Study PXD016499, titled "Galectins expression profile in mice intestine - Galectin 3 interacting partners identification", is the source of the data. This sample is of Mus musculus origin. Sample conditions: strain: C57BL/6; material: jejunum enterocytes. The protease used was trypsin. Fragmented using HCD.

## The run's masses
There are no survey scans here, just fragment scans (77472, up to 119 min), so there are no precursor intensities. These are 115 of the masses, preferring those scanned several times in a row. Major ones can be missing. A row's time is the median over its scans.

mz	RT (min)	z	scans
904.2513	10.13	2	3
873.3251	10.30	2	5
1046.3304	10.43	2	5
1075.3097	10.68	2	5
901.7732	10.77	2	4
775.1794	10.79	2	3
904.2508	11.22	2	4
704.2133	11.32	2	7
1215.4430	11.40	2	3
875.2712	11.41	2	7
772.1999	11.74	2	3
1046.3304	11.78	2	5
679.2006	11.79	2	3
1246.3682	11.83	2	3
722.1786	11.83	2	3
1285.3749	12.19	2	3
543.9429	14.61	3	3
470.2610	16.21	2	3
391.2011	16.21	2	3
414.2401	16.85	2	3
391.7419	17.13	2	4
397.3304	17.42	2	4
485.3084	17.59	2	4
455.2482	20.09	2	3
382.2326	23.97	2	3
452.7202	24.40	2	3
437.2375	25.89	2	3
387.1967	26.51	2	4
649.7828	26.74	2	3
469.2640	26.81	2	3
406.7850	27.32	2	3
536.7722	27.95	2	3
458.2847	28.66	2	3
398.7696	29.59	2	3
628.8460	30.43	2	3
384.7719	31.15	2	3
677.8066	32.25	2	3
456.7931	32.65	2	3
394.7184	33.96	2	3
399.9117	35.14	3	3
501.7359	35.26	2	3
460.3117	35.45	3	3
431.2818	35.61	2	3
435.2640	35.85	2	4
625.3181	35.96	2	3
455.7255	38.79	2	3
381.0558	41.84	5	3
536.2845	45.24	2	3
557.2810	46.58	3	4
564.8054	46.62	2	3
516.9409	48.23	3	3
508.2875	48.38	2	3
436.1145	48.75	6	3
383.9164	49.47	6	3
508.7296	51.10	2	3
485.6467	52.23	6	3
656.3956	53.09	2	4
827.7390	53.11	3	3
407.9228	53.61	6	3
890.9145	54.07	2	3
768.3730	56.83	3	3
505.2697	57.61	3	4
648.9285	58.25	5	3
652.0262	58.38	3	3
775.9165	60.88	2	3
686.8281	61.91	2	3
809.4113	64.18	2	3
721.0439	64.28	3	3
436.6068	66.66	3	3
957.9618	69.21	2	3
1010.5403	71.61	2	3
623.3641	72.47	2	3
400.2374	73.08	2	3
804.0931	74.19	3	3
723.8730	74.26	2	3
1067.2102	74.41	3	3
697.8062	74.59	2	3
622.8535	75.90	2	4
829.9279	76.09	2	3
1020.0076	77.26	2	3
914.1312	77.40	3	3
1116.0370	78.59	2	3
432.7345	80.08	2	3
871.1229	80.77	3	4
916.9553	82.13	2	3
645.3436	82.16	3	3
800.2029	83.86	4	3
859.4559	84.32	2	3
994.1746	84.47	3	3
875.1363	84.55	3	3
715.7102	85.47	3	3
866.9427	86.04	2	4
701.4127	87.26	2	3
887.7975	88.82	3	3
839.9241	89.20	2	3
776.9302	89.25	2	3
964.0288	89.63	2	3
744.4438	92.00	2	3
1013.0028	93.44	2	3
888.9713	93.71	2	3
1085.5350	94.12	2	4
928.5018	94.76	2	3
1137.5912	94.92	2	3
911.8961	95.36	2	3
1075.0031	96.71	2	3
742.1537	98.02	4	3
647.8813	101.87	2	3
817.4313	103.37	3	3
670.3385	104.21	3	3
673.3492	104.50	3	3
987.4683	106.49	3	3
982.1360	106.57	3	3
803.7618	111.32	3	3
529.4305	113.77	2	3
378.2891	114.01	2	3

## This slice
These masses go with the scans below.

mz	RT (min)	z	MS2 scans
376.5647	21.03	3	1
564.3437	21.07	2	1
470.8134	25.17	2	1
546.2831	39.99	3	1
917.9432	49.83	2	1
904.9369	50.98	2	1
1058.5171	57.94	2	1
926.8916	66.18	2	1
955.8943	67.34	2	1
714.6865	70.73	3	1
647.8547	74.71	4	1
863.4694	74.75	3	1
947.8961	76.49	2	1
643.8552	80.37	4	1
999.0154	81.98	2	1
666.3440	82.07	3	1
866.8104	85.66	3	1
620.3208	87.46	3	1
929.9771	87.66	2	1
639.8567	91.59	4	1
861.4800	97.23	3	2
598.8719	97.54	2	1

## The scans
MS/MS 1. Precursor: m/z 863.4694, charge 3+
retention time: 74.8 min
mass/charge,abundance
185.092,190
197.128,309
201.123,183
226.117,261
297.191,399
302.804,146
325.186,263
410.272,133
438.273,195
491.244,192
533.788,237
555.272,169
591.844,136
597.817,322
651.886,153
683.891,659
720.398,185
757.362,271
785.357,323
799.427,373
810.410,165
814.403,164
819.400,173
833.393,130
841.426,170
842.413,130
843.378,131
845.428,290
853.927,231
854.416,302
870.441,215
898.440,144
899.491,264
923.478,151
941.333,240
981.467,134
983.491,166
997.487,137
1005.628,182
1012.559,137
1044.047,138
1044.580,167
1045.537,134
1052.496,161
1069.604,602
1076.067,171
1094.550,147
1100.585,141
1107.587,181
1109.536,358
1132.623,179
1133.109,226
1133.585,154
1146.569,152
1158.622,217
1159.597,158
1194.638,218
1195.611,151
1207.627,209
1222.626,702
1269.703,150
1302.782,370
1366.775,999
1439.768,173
Possible sequences:
#1 AGPVLSVSHGM[Oxidation]GIPSIGIM[Oxidation]LHELIK [very likely]
Peak assignments: b3 at 226.117, a4 at 297.191, b4 at 325.186, a5 at 410.272, b5 at 438.273, b12^2 at 555.272, y10^2 at 591.844, y12^2 at 683.891, y7 at 899.491, b21^2 at 1044.047, b12-CH4SO at 1045.537, y9 at 1069.604, y20^2 at 1076.067, b12 at 1109.536, y21^2 at 1132.623, b13-CH4SO at 1158.622, b13 at 1222.626, y11 at 1269.703, y12-CH4SO at 1302.782, y12 at 1366.775

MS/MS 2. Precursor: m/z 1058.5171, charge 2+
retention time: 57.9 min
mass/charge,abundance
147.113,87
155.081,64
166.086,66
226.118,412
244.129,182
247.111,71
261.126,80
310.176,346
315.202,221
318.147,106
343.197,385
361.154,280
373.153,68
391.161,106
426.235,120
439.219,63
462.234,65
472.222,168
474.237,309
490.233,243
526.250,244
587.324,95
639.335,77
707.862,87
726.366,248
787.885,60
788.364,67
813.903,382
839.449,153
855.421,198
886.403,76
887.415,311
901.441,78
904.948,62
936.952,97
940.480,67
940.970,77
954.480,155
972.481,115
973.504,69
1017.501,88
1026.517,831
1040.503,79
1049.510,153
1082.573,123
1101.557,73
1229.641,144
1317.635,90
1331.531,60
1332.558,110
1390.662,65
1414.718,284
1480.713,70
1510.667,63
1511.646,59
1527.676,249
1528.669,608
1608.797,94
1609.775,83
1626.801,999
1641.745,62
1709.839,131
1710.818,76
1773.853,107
Possible sequences:
#1 ATAVM[Oxidation]PDGQFKDISLSEYK [near certain]
Peak assignments: y1 at 147.113, b2-H2O at 155.081, b3-H2O at 226.118, b3 at 244.129, VM[Oxidation] internal at 247.111, y2 at 310.176, a4 at 315.202, AVM[Oxidation] internal at 318.147, b4 at 343.197, b5-CH4SO at 426.235, y3 at 439.219, b5-H2O at 472.222, b5 at 490.233, y4 at 526.250, y5 at 639.335, y12^2 at 707.862, y6 at 726.366, y14^2 at 813.903, y7 at 839.449, y15-CH4SO^2 at 855.421, y15^2 at 887.415, y16^2 at 936.952, y17-CH4SO^2 at 940.480, y8 at 954.480, y17^2 at 972.481, precursor-CH4SO^2 at 1026.517, precursor-H2O^2 at 1049.510, y9 at 1082.573, y10 at 1229.641, b13 at 1390.662, y12 at 1414.718, y14-H2O at 1608.797, y14-NH3 at 1609.775, y14 at 1626.801, y15-CH4SO at 1709.839

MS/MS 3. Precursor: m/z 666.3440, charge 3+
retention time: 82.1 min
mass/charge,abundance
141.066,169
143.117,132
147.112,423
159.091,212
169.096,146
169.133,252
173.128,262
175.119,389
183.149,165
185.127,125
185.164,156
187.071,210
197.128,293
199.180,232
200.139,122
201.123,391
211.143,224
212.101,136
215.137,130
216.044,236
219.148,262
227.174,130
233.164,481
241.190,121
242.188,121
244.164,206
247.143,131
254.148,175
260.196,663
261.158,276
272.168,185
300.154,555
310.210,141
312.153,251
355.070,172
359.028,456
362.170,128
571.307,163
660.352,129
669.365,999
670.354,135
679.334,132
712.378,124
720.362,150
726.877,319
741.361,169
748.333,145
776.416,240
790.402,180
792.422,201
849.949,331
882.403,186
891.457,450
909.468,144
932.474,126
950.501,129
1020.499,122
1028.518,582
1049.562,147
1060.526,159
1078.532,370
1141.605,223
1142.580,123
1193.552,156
Possible sequences:
#1 VPAFYYVPQANDC[Carbamidomethyl]LVLK [very likely]
Peak assignments: y1 at 147.112, a2 at 169.133, b2 at 197.128, y2-H2O at 242.188, y2 at 260.196, b6 at 741.361

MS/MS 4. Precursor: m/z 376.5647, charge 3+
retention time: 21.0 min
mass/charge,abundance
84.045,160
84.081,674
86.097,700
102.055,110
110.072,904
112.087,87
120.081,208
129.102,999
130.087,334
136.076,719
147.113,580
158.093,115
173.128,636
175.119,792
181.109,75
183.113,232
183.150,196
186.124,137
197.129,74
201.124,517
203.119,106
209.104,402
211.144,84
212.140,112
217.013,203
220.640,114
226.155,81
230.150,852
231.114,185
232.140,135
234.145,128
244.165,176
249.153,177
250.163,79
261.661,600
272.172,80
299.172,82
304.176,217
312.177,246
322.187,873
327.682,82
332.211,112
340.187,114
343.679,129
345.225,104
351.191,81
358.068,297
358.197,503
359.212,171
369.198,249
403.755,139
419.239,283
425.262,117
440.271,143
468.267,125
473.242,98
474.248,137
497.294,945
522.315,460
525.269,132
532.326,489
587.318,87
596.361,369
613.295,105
Possible sequences:
#1 HALPLVGHRK [near certain]
Peak assignments: Imm-K-NH3 at 84.081, Imm-L/I at 86.097, Imm-H at 110.072, Imm-R-NH3 at 112.087, y1-H2O at 129.102, y1-NH3 at 130.087, y1 at 147.113, a2 at 181.109, b2 at 209.104, y3^2 at 220.640, y4^2 at 249.153, b3-H2O at 304.176, b3 at 322.187, GHR internal at 351.191, y7^2 at 403.755, b4 at 419.239, y3 at 440.271, y4 at 497.294, b5 at 532.326, y5 at 596.361

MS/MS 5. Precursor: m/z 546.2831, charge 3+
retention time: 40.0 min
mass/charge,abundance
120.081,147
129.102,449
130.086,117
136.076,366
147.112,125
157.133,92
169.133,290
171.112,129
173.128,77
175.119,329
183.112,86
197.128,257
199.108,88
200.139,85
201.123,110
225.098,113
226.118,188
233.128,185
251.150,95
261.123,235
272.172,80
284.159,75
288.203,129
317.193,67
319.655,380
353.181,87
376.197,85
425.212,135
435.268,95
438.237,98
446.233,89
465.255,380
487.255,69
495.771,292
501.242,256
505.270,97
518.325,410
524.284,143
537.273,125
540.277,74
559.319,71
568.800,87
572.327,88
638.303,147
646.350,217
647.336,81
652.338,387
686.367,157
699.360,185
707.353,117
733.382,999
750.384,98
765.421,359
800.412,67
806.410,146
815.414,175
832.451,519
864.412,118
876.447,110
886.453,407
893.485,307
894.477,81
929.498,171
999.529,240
Possible sequences:
#1 HSYLHLAENHFIR [near certain]
Peak assignments: Imm-F at 120.081, Imm-Y at 136.076, y1 at 175.119, b2 at 225.098, y2 at 288.203, b5^2 at 319.655, b6^2 at 376.197, y3 at 435.268, b4 at 501.242, precursor-H2O^3 at 540.277, y9^2 at 568.800, y4 at 572.327, b5 at 638.303, y5 at 686.367, b6-H2O at 733.382, y12^2 at 750.384, y6 at 815.414, y7 at 886.453, y8 at 999.529
Probably mixed in: TPQIQVYSR (2+), giving b2 at 199.108, y3 at 425.212, y4 at 524.284, y5 at 652.338, y6 at 765.421, y7 at 893.485

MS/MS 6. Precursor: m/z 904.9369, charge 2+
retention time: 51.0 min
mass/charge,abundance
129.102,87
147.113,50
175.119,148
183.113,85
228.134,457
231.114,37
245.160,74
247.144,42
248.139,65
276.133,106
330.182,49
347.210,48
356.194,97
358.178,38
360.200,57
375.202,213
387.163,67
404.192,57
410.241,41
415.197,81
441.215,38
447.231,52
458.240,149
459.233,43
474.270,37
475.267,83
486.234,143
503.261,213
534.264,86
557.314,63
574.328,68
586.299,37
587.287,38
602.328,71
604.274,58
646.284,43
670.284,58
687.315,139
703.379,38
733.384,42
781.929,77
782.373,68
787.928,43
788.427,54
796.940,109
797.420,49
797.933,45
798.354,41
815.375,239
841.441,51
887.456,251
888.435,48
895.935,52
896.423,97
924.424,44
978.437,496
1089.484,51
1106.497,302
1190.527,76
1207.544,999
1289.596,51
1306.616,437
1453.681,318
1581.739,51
Possible sequences:
#1 GAVQFVTQYQH[Oxidation]SSGQR [very likely]
Peak assignments: y1 at 175.119, b3 at 228.134, FV internal at 247.144, QF-CO internal at 248.139, QF internal at 276.133, b4 at 356.194, y3 at 360.200, VQF internal at 375.202, y4 at 447.231, VQFV internal at 474.270, a5 at 475.267, b5-NH3 at 486.234, b5 at 503.261, y5 at 534.264, b6 at 602.328, y10^2 at 604.274, y6-NH3 at 670.284, y6 at 687.315, b7 at 703.379, y13-H2O^2 at 782.373, y7-NH3 at 798.354, y7 at 815.375, precursor-H2O^2 at 895.935, precursor-NH3^2 at 896.423, y8 at 978.437, y9 at 1106.497, y10-NH3 at 1190.527, y10 at 1207.544, y11-NH3 at 1289.596, y11 at 1306.616, y12 at 1453.681, y13 at 1581.739

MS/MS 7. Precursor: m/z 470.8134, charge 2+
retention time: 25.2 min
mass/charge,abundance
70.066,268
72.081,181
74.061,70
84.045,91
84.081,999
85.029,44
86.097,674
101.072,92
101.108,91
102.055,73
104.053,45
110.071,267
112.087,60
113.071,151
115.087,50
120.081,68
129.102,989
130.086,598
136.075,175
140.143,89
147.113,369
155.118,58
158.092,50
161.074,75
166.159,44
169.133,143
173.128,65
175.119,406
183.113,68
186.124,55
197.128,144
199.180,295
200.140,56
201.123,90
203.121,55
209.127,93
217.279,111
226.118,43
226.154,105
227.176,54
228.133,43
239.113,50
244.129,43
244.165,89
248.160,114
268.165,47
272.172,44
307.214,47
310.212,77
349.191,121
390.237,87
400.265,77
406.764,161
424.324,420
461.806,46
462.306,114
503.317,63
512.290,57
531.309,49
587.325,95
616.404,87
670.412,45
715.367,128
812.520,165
Possible sequences:
#1 KPVIIAATK [near certain]
Peak assignments: Imm-P at 70.066, Imm-V at 72.081, Imm-T at 74.061, Imm-K-NH3 at 84.081, Imm-L/I at 86.097, a1 at 101.108, y1-H2O at 129.102, y1-NH3 at 130.086, y1 at 147.113, b2-NH3 at 209.127, AAT-H2O internal at 226.118, b2 at 226.154, AAT internal at 244.129, y2 at 248.160, b3-H2O at 307.214, PVI internal at 310.212, y4 at 390.237, y8^2 at 406.764, precursor-H2O^2 at 461.806, precursor-NH3^2 at 462.306, y5 at 503.317, y6 at 616.404, y8 at 812.520

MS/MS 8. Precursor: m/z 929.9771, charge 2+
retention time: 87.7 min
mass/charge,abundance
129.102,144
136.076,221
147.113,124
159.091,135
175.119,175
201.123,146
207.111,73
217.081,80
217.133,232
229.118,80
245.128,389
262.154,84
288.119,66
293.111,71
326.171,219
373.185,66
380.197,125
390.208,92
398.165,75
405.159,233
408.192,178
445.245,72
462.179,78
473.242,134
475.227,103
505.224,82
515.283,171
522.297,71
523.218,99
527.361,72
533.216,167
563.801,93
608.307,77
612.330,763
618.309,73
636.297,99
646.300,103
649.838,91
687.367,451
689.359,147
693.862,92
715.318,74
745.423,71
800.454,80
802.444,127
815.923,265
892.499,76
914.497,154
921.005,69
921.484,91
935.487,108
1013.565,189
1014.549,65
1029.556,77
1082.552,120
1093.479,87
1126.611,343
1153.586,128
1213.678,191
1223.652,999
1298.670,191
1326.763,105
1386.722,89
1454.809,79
Possible sequences:
#1 DLPFYPPHFILEGASR [near certain]
Peak assignments: Imm-Y at 136.076, y1 at 175.119, a2 at 201.123, b2 at 229.118, y2-NH3 at 245.128, y2 at 262.154, b3 at 326.171, y4-NH3 at 373.185, y4 at 390.208, PFY internal at 408.192, a4 at 445.245, b4 at 473.242, b8-H2O^2 at 475.227, y9^2 at 515.283, y10^2 at 563.801, a5 at 608.307, y11^2 at 612.330, b5 at 636.297, y12^2 at 693.862, y7 at 745.423, y14^2 at 815.923, y8 at 892.499, y9 at 1029.556, y10 at 1126.611, y11 at 1223.652, y12 at 1386.722

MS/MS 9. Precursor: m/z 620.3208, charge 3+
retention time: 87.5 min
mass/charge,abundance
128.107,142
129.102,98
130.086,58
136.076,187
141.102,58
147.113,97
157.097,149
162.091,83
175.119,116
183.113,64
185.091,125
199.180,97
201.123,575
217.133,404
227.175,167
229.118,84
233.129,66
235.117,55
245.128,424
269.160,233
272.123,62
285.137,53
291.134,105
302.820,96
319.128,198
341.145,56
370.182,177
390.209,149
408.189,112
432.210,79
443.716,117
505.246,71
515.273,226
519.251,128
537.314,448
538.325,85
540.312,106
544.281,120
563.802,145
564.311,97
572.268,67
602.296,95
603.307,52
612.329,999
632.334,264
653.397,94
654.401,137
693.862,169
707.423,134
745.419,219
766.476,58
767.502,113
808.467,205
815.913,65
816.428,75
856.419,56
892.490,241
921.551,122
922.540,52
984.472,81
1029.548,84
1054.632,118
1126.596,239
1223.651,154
The same neutral mass as scan 8, at another charge and at about the same time. The peaks in common include scan 8's y9, y9^2, y10, y10^2, y11, y11^2, y12^2 and y14^2.
Possible sequences:
#1 DLPFYPPHFILEGASR [near certain]
Peak assignments: Imm-Y at 136.076, y1 at 175.119, IL-CO internal at 199.180, a2 at 201.123, PF-CO internal at 217.133, IL internal at 227.175, b2 at 229.118, PH internal at 235.117, PF internal at 245.128, HF internal at 285.137, y4 at 390.209, PFY internal at 408.189, PFYP internal at 505.246, y9^2 at 515.273, y5 at 519.251, y14^3 at 544.281, y10^2 at 563.802, PFYPP internal at 602.296, y11^2 at 612.329, y6 at 632.334, y12^2 at 693.862, y7 at 745.419, y14^2 at 815.913, y8 at 892.490, y9 at 1029.548, y10 at 1126.596, y11 at 1223.651
Probably mixed in: SPSSLLIASLHL (2+), giving b2 at 185.091, y2 at 269.160, b3 at 272.123, y5 at 540.312, y6 at 653.397, y7 at 766.476

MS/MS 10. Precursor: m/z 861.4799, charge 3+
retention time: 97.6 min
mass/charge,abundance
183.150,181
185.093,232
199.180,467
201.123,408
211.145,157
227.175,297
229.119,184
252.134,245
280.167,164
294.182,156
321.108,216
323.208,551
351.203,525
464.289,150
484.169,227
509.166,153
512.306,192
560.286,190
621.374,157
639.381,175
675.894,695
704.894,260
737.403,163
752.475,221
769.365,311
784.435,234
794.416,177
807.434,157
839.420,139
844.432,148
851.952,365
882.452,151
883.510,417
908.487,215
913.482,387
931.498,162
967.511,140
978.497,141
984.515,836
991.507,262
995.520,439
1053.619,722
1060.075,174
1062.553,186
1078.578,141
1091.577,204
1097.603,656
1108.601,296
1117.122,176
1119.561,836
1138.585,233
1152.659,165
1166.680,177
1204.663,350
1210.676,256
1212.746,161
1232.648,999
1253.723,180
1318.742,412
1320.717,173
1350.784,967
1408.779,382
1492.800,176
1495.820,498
Possible sequences:
#1 [Delta:H(2)C(2)]-AGPVLSVSHGMGIPSIGIMLHELIK [likely]
Peak assignments: b3 at 252.134, a4 at 323.208, b4 at 351.203, b5 at 464.289, b12^2 at 560.286, y5-H2O at 621.374, y5 at 639.381, y12^2 at 675.894, y6 at 752.475, y7 at 883.510, b10-H2O at 913.482, b10 at 931.498, y9 at 1053.619, y20^2 at 1060.075, b11 at 1062.553, b12 at 1119.561, y10 at 1166.680, b13 at 1232.648, y11 at 1253.723, y12 at 1350.784

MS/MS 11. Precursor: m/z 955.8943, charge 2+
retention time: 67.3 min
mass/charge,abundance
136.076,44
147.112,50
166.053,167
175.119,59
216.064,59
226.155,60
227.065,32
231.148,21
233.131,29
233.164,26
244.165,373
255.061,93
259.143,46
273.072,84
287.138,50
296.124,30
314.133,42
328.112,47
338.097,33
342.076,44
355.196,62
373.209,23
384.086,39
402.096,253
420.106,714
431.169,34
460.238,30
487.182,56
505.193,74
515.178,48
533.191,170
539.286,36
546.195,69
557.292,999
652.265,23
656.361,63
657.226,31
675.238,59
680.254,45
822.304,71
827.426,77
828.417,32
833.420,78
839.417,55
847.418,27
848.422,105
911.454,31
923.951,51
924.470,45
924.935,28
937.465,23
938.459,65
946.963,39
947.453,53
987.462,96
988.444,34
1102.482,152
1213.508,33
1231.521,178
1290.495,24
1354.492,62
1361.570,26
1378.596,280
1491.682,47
Possible sequences:
#1 [Acetyl]-DDM[Oxidation]IFEDC[Carbamidomethyl]GNVPSEPK [likely]
Peak assignments: y1 at 147.112, y2-H2O at 226.155, y2 at 244.165, b2-H2O at 255.061, b2 at 273.072, PSE-H2O internal at 296.124, PSE internal at 314.133, y3-H2O at 355.196, y3 at 373.209, b3-H2O at 402.096, b3 at 420.106, C[Carbamidomethyl]GNV internal at 431.169, y4 at 460.238, a4 at 505.193, b4-H2O at 515.178, b4 at 533.191, y5-H2O at 539.286, y5 at 557.292, a5 at 652.265, y6 at 656.361, b5 at 680.254, y8 at 827.426, y9 at 987.462, y10 at 1102.482, y11-H2O at 1213.508, y11 at 1231.521, b11-CH4SO at 1290.495, b11 at 1354.492, y12-NH3 at 1361.570, y12 at 1378.596, y13 at 1491.682

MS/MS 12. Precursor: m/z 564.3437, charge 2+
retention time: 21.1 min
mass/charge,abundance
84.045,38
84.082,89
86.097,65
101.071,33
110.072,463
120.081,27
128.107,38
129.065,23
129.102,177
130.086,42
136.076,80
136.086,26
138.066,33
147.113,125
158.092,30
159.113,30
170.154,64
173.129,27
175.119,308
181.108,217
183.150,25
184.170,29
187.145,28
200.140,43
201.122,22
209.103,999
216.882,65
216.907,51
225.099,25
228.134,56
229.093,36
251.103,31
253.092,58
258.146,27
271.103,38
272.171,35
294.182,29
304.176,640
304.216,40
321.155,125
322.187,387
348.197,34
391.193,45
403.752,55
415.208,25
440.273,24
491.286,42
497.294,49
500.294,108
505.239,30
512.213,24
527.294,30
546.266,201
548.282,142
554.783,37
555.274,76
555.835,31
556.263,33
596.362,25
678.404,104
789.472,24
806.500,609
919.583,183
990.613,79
The same neutral mass as scan 4, in a different charge state and at about the same time. The peaks in common include that scan's b2, b3, y1, y3, y4, y5 and y7^2.
Possible sequences:
#1 HALPLVGHRK [near certain]
Peak assignments: Imm-K-NH3 at 84.082, Imm-L/I at 86.097, Imm-H at 110.072, y1-H2O at 129.102, y1-NH3 at 130.086, y1 at 147.113, a2 at 181.108, b2 at 209.103, b3-H2O at 304.176, b3 at 322.187, y7^2 at 403.752, y3 at 440.273, b9^2 at 491.286, y4 at 497.294, precursor-NH3^2 at 555.835, y5 at 596.362, y7-NH3 at 789.472, y7 at 806.500, y8 at 919.583, y9 at 990.613

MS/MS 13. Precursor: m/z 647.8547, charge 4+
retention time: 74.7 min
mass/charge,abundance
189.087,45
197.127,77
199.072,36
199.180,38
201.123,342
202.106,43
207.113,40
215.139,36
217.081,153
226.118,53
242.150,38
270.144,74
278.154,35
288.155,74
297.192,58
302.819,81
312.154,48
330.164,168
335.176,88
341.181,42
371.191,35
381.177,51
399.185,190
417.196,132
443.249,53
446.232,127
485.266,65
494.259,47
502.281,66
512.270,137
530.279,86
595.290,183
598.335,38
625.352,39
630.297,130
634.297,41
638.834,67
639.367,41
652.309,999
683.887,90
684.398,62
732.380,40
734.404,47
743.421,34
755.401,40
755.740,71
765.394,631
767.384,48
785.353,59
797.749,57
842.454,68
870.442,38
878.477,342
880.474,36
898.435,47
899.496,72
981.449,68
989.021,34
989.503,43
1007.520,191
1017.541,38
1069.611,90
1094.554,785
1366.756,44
The same neutral mass as scan 1, in a different charge state and at about the same time. The peaks in common include that scan's b3, y7, y9, y12 and y12^2.
Possible sequences:
#1 AGPVLSVSHGM[Oxidation]GIPSIGIM[Oxidation]LHELIK [very likely]
Peak assignments: b3 at 226.118, y5 at 639.367, y12^2 at 683.887, y21^3 at 755.401, y21^3 13C at 755.740, y15^2 at 842.454, y7 at 899.496, y9 at 1069.611, y12 at 1366.756

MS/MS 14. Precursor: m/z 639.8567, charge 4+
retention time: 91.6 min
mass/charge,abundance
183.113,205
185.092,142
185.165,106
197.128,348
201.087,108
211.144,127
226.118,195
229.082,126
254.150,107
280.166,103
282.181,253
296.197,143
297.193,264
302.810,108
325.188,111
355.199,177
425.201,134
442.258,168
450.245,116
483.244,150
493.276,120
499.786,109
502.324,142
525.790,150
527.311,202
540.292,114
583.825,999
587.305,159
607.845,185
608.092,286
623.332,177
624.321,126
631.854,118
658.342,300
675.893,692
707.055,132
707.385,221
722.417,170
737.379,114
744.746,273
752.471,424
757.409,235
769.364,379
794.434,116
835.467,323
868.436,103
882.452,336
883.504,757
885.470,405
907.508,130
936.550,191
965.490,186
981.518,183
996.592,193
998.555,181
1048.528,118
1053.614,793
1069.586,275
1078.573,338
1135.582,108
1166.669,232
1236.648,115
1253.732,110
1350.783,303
Possible sequences:
#1 AGPVLSVSHGMGIPSIGIMLHELIK [very likely]
Peak assignments: b3 at 226.118, GPV internal at 254.150, a4 at 297.193, b4 at 325.188, GIPS internal at 355.199, y7^2 at 442.258, LHEL internal at 493.276, y4 at 502.324, y9^2 at 527.311, y23^4 at 607.845, y23^4 13C at 608.092, y12^2 at 675.893, y20^3 at 707.055, y20^3 13C at 707.385, y21^3 at 744.746, y6 at 752.471, y7 at 883.504, y8 at 996.592, y9 at 1053.614, y11 at 1253.732, y12 at 1350.783

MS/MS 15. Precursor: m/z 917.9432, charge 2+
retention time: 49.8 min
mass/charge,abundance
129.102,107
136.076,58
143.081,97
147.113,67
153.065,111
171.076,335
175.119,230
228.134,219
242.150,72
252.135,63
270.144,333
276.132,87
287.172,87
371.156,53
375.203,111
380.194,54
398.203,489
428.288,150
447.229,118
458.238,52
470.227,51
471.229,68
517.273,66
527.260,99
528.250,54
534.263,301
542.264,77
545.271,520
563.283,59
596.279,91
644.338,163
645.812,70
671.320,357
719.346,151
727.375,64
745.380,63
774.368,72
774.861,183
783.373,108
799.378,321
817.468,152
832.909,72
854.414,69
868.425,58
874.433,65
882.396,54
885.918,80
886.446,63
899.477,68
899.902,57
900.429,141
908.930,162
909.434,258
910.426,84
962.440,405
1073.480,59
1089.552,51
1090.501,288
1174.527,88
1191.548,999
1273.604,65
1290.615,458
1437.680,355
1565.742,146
Relative to scan 6, this peptide measures about 26.01 Da heavier. Recurring here: that scan's y1, y4 and y5.
Possible sequences:
#1 [Acetyl]-GAVQFVTQYQHSSGQR [likely]
Peak assignments: Imm-Y at 136.076, a2 at 143.081, b2-H2O at 153.065, b2 at 171.076, y1 at 175.119, VQ internal at 228.134, a3 at 242.150, b3-H2O at 252.135, b3 at 270.144, QF internal at 276.132, VQF internal at 375.203, b4-H2O at 380.194, b4 at 398.203, y4 at 447.229, a5 at 517.273, b5-H2O at 527.260, y5 at 534.263, b5 at 545.271, y10^2 at 596.279, b6 at 644.338, y11^2 at 645.812, y6 at 671.320, y12^2 at 719.346, b7-H2O at 727.375, b7 at 745.380, y13-H2O^2 at 774.368, y13-NH3^2 at 774.861, y13^2 at 783.373, y7 at 799.378, y14^2 at 832.909, y15^2 at 868.425, precursor-H2O^2 at 908.930, precursor-NH3^2 at 909.434, y8 at 962.440, y9-NH3 at 1073.480, y9 at 1090.501, y10-NH3 at 1174.527, y10 at 1191.548, y11 at 1290.615, y12 at 1437.680, y13 at 1565.742

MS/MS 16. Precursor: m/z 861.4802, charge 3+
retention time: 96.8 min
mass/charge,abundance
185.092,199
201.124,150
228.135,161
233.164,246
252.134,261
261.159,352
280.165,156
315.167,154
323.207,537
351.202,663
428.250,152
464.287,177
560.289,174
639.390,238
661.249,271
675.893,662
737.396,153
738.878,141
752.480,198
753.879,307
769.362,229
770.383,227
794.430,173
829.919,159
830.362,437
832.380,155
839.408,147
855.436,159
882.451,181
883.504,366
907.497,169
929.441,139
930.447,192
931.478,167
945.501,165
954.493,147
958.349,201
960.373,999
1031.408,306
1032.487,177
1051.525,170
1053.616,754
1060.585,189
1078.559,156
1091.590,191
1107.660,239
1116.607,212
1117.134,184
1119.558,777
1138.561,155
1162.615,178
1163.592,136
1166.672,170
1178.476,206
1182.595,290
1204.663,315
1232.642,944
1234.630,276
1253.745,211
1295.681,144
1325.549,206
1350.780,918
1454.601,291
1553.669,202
Possible sequences:
#1 [Delta:H(2)C(2)]-AGPVLSVSHGMGIPSIGIMLHELIK [long shot]
Peak assignments: b3 at 252.134, a4 at 323.207, b4 at 351.202, b5 at 464.287, b12^2 at 560.289, y5 at 639.390, y12^2 at 675.893, y7 at 883.504, y9 at 1053.616, y21^2 at 1116.607, b12 at 1119.558, b13 at 1232.642, y11 at 1253.745, y12 at 1350.780

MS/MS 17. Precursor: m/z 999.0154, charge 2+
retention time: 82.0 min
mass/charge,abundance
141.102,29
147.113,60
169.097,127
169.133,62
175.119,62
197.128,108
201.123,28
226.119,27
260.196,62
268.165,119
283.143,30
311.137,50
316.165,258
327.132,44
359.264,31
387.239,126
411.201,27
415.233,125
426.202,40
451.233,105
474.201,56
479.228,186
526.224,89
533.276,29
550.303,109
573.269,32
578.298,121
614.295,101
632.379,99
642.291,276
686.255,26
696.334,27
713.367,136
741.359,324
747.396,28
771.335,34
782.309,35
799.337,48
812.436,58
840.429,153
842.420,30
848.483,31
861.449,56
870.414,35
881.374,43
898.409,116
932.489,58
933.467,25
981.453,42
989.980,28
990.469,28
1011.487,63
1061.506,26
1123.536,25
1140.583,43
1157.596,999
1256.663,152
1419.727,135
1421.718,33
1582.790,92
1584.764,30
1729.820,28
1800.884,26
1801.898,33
The same neutral mass as scan 3, in a different charge state and at about the same time. Recurring here: that scan's b2, b6, y1 and y2.
Possible sequences:
#1 VPAFYYVPQANDC[Carbamidomethyl]LVLK [near certain]
Peak assignments: PA-CO internal at 141.102, y1 at 147.113, PA internal at 169.097, a2 at 169.133, b2 at 197.128, PQ internal at 226.119, y2 at 260.196, b3 at 268.165, FY-CO internal at 283.143, FY internal at 311.137, PAF internal at 316.165, YY internal at 327.132, y3 at 359.264, a4 at 387.239, PQAN internal at 411.201, b4 at 415.233, YYV internal at 426.202, FYY internal at 474.201, PAFY internal at 479.228, PQAND internal at 526.224, a5 at 550.303, FYYV internal at 573.269, b5 at 578.298, y5 at 632.379, PAFYY internal at 642.291, PQANDC[Carbamidomethyl] internal at 686.255, a6 at 713.367, b6 at 741.359, a7 at 812.436, b7 at 840.429, y7 at 861.449, y8 at 932.489, y10 at 1157.596, y11 at 1256.663, y12 at 1419.727, y13 at 1582.790, y15 at 1800.884, y15 13C at 1801.898

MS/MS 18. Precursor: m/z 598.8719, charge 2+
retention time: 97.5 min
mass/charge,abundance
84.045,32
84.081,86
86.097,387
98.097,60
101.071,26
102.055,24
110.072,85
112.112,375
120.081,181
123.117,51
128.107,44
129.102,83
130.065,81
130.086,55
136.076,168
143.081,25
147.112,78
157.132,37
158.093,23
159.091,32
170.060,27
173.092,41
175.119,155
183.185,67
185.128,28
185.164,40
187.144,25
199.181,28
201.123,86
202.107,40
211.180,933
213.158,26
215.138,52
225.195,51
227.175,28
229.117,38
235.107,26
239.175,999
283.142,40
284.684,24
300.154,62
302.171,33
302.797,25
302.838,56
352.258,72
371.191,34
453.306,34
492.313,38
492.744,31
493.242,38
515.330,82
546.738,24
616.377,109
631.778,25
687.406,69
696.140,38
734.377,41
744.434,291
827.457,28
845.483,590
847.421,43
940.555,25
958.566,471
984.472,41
Possible sequences:
#1 [Delta:H(2)C(2)]-VLITGATGLLGR [likely]
Peak assignments: Imm-L/I at 86.097, a1 at 98.097, y1-NH3 at 158.093, AT internal at 173.092, y1 at 175.119, IT-CO internal at 187.144, LI-CO internal at 199.181, a2 at 211.180, IT internal at 215.138, LI internal at 227.175, b2 at 239.175, b3 at 352.258, b4 at 453.306, b5-H2O at 492.313, y5 at 515.330, y6 at 616.377, y8 at 744.434, y9 at 845.483, y10-H2O at 940.555, y10 at 958.566

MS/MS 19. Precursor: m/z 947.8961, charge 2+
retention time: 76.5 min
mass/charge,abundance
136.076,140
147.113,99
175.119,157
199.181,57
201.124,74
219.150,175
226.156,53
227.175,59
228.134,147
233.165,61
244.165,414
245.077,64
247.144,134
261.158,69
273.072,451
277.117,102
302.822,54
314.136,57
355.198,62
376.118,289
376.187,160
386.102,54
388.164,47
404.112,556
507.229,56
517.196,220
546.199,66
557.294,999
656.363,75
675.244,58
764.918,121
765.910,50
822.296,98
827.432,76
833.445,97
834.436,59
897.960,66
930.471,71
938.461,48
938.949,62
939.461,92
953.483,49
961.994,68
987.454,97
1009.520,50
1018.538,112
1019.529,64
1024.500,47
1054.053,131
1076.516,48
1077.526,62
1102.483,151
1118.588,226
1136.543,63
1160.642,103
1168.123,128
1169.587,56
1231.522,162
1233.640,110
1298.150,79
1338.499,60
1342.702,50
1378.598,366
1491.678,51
Possible sequences:
#1 [Acetyl]-DDMIFEDC[Carbamidomethyl]GNVPSEPK [likely]
Peak assignments: y1 at 147.113, y2-H2O at 226.156, IF-CO internal at 233.165, y2 at 244.165, a2 at 245.077, IF internal at 261.158, b2 at 273.072, FE internal at 277.117, PSE internal at 314.136, y3-H2O at 355.198, a3 at 376.118, b3-H2O at 386.102, b3 at 404.112, DMIF internal at 507.229, b4 at 517.196, y5 at 557.294, y6 at 656.363, y8 at 827.432, y9 at 987.454, y10 at 1102.483, y11 at 1231.522, b11 at 1338.499, y12 at 1378.598, y13 at 1491.678

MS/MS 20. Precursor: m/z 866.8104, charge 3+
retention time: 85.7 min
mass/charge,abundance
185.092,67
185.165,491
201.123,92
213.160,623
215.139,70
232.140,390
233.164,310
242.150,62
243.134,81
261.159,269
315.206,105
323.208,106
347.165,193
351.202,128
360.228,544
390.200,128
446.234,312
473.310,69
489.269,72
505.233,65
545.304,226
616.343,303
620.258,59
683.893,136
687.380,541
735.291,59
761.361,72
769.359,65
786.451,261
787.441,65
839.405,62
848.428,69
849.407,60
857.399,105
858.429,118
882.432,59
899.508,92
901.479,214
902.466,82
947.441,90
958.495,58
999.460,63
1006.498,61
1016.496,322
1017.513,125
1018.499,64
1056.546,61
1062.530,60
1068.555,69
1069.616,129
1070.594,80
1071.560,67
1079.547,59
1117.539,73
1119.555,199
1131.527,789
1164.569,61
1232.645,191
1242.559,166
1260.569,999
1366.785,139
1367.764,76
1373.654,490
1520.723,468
Possible sequences: none found

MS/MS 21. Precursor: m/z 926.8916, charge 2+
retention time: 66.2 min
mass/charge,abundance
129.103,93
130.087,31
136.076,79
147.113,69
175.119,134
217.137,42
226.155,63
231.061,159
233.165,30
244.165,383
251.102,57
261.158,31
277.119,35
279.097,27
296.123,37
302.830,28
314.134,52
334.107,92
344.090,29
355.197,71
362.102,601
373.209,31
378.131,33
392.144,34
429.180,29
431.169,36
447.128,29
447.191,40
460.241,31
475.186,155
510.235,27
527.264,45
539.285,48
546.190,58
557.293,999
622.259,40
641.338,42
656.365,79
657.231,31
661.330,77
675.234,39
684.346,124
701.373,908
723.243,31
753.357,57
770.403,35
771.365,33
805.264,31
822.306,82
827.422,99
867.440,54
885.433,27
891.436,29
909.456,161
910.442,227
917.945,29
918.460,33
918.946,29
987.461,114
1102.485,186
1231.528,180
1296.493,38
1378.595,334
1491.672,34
Possible sequences:
#1 DDMIFEDC[Carbamidomethyl]GNVPSEPK [near certain]
Peak assignments: y1-H2O at 129.103, y1-NH3 at 130.087, y1 at 147.113, y2-H2O at 226.155, b2 at 231.061, IF-CO internal at 233.165, y2 at 244.165, IF internal at 261.158, FE internal at 277.119, PSE-H2O internal at 296.123, PSE internal at 314.134, a3 at 334.107, b3-H2O at 344.090, y3-H2O at 355.197, b3 at 362.102, y3 at 373.209, FED internal at 392.144, C[Carbamidomethyl]GNV internal at 431.169, DC[Carbamidomethyl]GN internal at 447.128, a4 at 447.191, y4 at 460.241, b4 at 475.186, y5-H2O at 539.285, y5 at 557.293, b5 at 622.259, y6 at 656.365, y7 at 770.403, y8 at 827.422, y9 at 987.461, y10 at 1102.485, y11 at 1231.528, b11 at 1296.493, y12 at 1378.595, y13 at 1491.672

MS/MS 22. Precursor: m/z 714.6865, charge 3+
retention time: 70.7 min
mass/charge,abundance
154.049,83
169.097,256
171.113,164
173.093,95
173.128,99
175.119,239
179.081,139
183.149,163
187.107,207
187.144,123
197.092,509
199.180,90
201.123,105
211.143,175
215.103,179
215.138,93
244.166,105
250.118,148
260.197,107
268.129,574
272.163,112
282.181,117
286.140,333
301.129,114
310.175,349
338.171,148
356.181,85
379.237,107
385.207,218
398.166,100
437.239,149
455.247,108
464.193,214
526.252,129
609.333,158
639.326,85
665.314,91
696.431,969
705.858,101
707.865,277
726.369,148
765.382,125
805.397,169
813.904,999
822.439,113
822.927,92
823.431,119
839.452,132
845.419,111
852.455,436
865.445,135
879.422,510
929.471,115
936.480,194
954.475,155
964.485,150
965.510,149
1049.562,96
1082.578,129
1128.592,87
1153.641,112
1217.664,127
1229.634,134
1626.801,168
Against scan 2, this peptide measures about 26.02 Da heavier. Shared peaks include that scan's y6, y7, y8, y9, y10, y12^2, y14 and y14^2.
Possible sequences:
#1 [Acetyl]-ATAVMPDGQFKDISLSEYK [very likely]
Peak assignments: AV internal at 171.113, TA internal at 173.093, IS-CO internal at 173.128, a2 at 187.107, b2-H2O at 197.092, IS internal at 201.123, b2 at 215.103, b3-H2O at 268.129, b3 at 286.140, y2 at 310.175, b4 at 385.207, PDGQ internal at 398.166, y4 at 526.252, y5 at 639.326, y12^2 at 707.865, y6 at 726.369, y13^2 at 765.382, y14-NH3^2 at 805.397, y14^2 at 813.904, y7-NH3 at 822.439, y7 at 839.452, y15^2 at 879.422, y8-H2O at 936.480, y8 at 954.475, y17^2 at 964.485, y9 at 1082.578, y10 at 1229.634, y14 at 1626.801

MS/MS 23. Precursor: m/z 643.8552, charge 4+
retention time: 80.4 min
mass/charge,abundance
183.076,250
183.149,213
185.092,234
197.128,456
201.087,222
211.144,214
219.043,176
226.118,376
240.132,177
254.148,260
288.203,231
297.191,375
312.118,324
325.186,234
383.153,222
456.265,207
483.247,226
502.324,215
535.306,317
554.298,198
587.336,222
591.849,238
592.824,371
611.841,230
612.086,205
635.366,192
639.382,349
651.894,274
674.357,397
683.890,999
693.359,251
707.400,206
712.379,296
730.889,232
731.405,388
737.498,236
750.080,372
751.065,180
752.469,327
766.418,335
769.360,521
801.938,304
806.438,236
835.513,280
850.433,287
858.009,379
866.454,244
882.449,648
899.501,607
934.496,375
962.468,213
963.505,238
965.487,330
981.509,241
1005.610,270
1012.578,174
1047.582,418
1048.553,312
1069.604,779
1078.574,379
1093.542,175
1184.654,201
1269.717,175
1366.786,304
Compared with scan 1, this peptide measures about 15.99 Da lighter. Shared peaks include scan 1's b3, b4, y7, y9, y10^2, y11, y12 and y12^2. Moved by the same mass: scan 1's b12 to 1093.542.
Possible sequences:
#1 AGPVLSVSHGMGIPSIGIM[Oxidation]LHELIK [near certain]
Peak assignments: b3 at 226.118, GPV internal at 254.148, a4 at 297.191, b4 at 325.186, y12^3 at 456.265, y4 at 502.324, y9^2 at 535.306, y10^2 at 591.849, y23^4 at 611.841, y23^4 13C at 612.086, y11^2 at 635.366, y5 at 639.382, y12-CH4SO^2 at 651.894, y12^2 at 683.890, y20^3 at 712.379, y21^3 at 750.080, y6 at 752.469, y7 at 899.501, y9-CH4SO at 1005.610, y8 at 1012.578, y9 at 1069.604, b12 at 1093.542, y11 at 1269.717, y12 at 1366.786
Probably mixed in: EAEAAIYHLQLFEELR (3+), giving b2 at 201.087, y2 at 288.203, y5 at 693.359, y6 at 806.438, y7 at 934.496, y8 at 1047.582

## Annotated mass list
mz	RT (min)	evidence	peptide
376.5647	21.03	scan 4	HALPLVGHRK
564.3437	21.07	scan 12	HALPLVGHRK
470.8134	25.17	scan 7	KPVIIAATK
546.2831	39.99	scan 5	HSYLHLAENHFIR
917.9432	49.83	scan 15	[Acetyl]-GAVQFVTQYQHSSGQR (uncertain)
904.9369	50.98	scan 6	GAVQFVTQYQH[Oxidation]SSGQR
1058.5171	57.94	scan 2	ATAVM[Oxidation]PDGQFKDISLSEYK
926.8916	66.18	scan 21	DDMIFEDC[Carbamidomethyl]GNVPSEPK
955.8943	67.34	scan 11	[Acetyl]-DDM[Oxidation]IFEDC[Carbamidomethyl]GNVPSEPK (uncertain)
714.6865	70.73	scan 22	[Acetyl]-ATAVMPDGQFKDISLSEYK
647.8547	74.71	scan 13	AGPVLSVSHGM[Oxidation]GIPSIGIM[Oxidation]LHELIK
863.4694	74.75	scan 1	AGPVLSVSHGM[Oxidation]GIPSIGIM[Oxidation]LHELIK
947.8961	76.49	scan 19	[Acetyl]-DDMIFEDC[Carbamidomethyl]GNVPSEPK (uncertain)
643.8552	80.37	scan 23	AGPVLSVSHGMGIPSIGIM[Oxidation]LHELIK
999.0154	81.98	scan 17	VPAFYYVPQANDC[Carbamidomethyl]LVLK
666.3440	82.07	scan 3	VPAFYYVPQANDC[Carbamidomethyl]LVLK
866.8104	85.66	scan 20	unlabelled
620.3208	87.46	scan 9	DLPFYPPHFILEGASR
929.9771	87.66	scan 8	DLPFYPPHFILEGASR
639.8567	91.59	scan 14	AGPVLSVSHGMGIPSIGIMLHELIK
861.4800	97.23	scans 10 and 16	[Delta:H(2)C(2)]-AGPVLSVSHGMGIPSIGIMLHELIK (uncertain)
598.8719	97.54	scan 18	[Delta:H(2)C(2)]-VLITGATGLLGR (uncertain)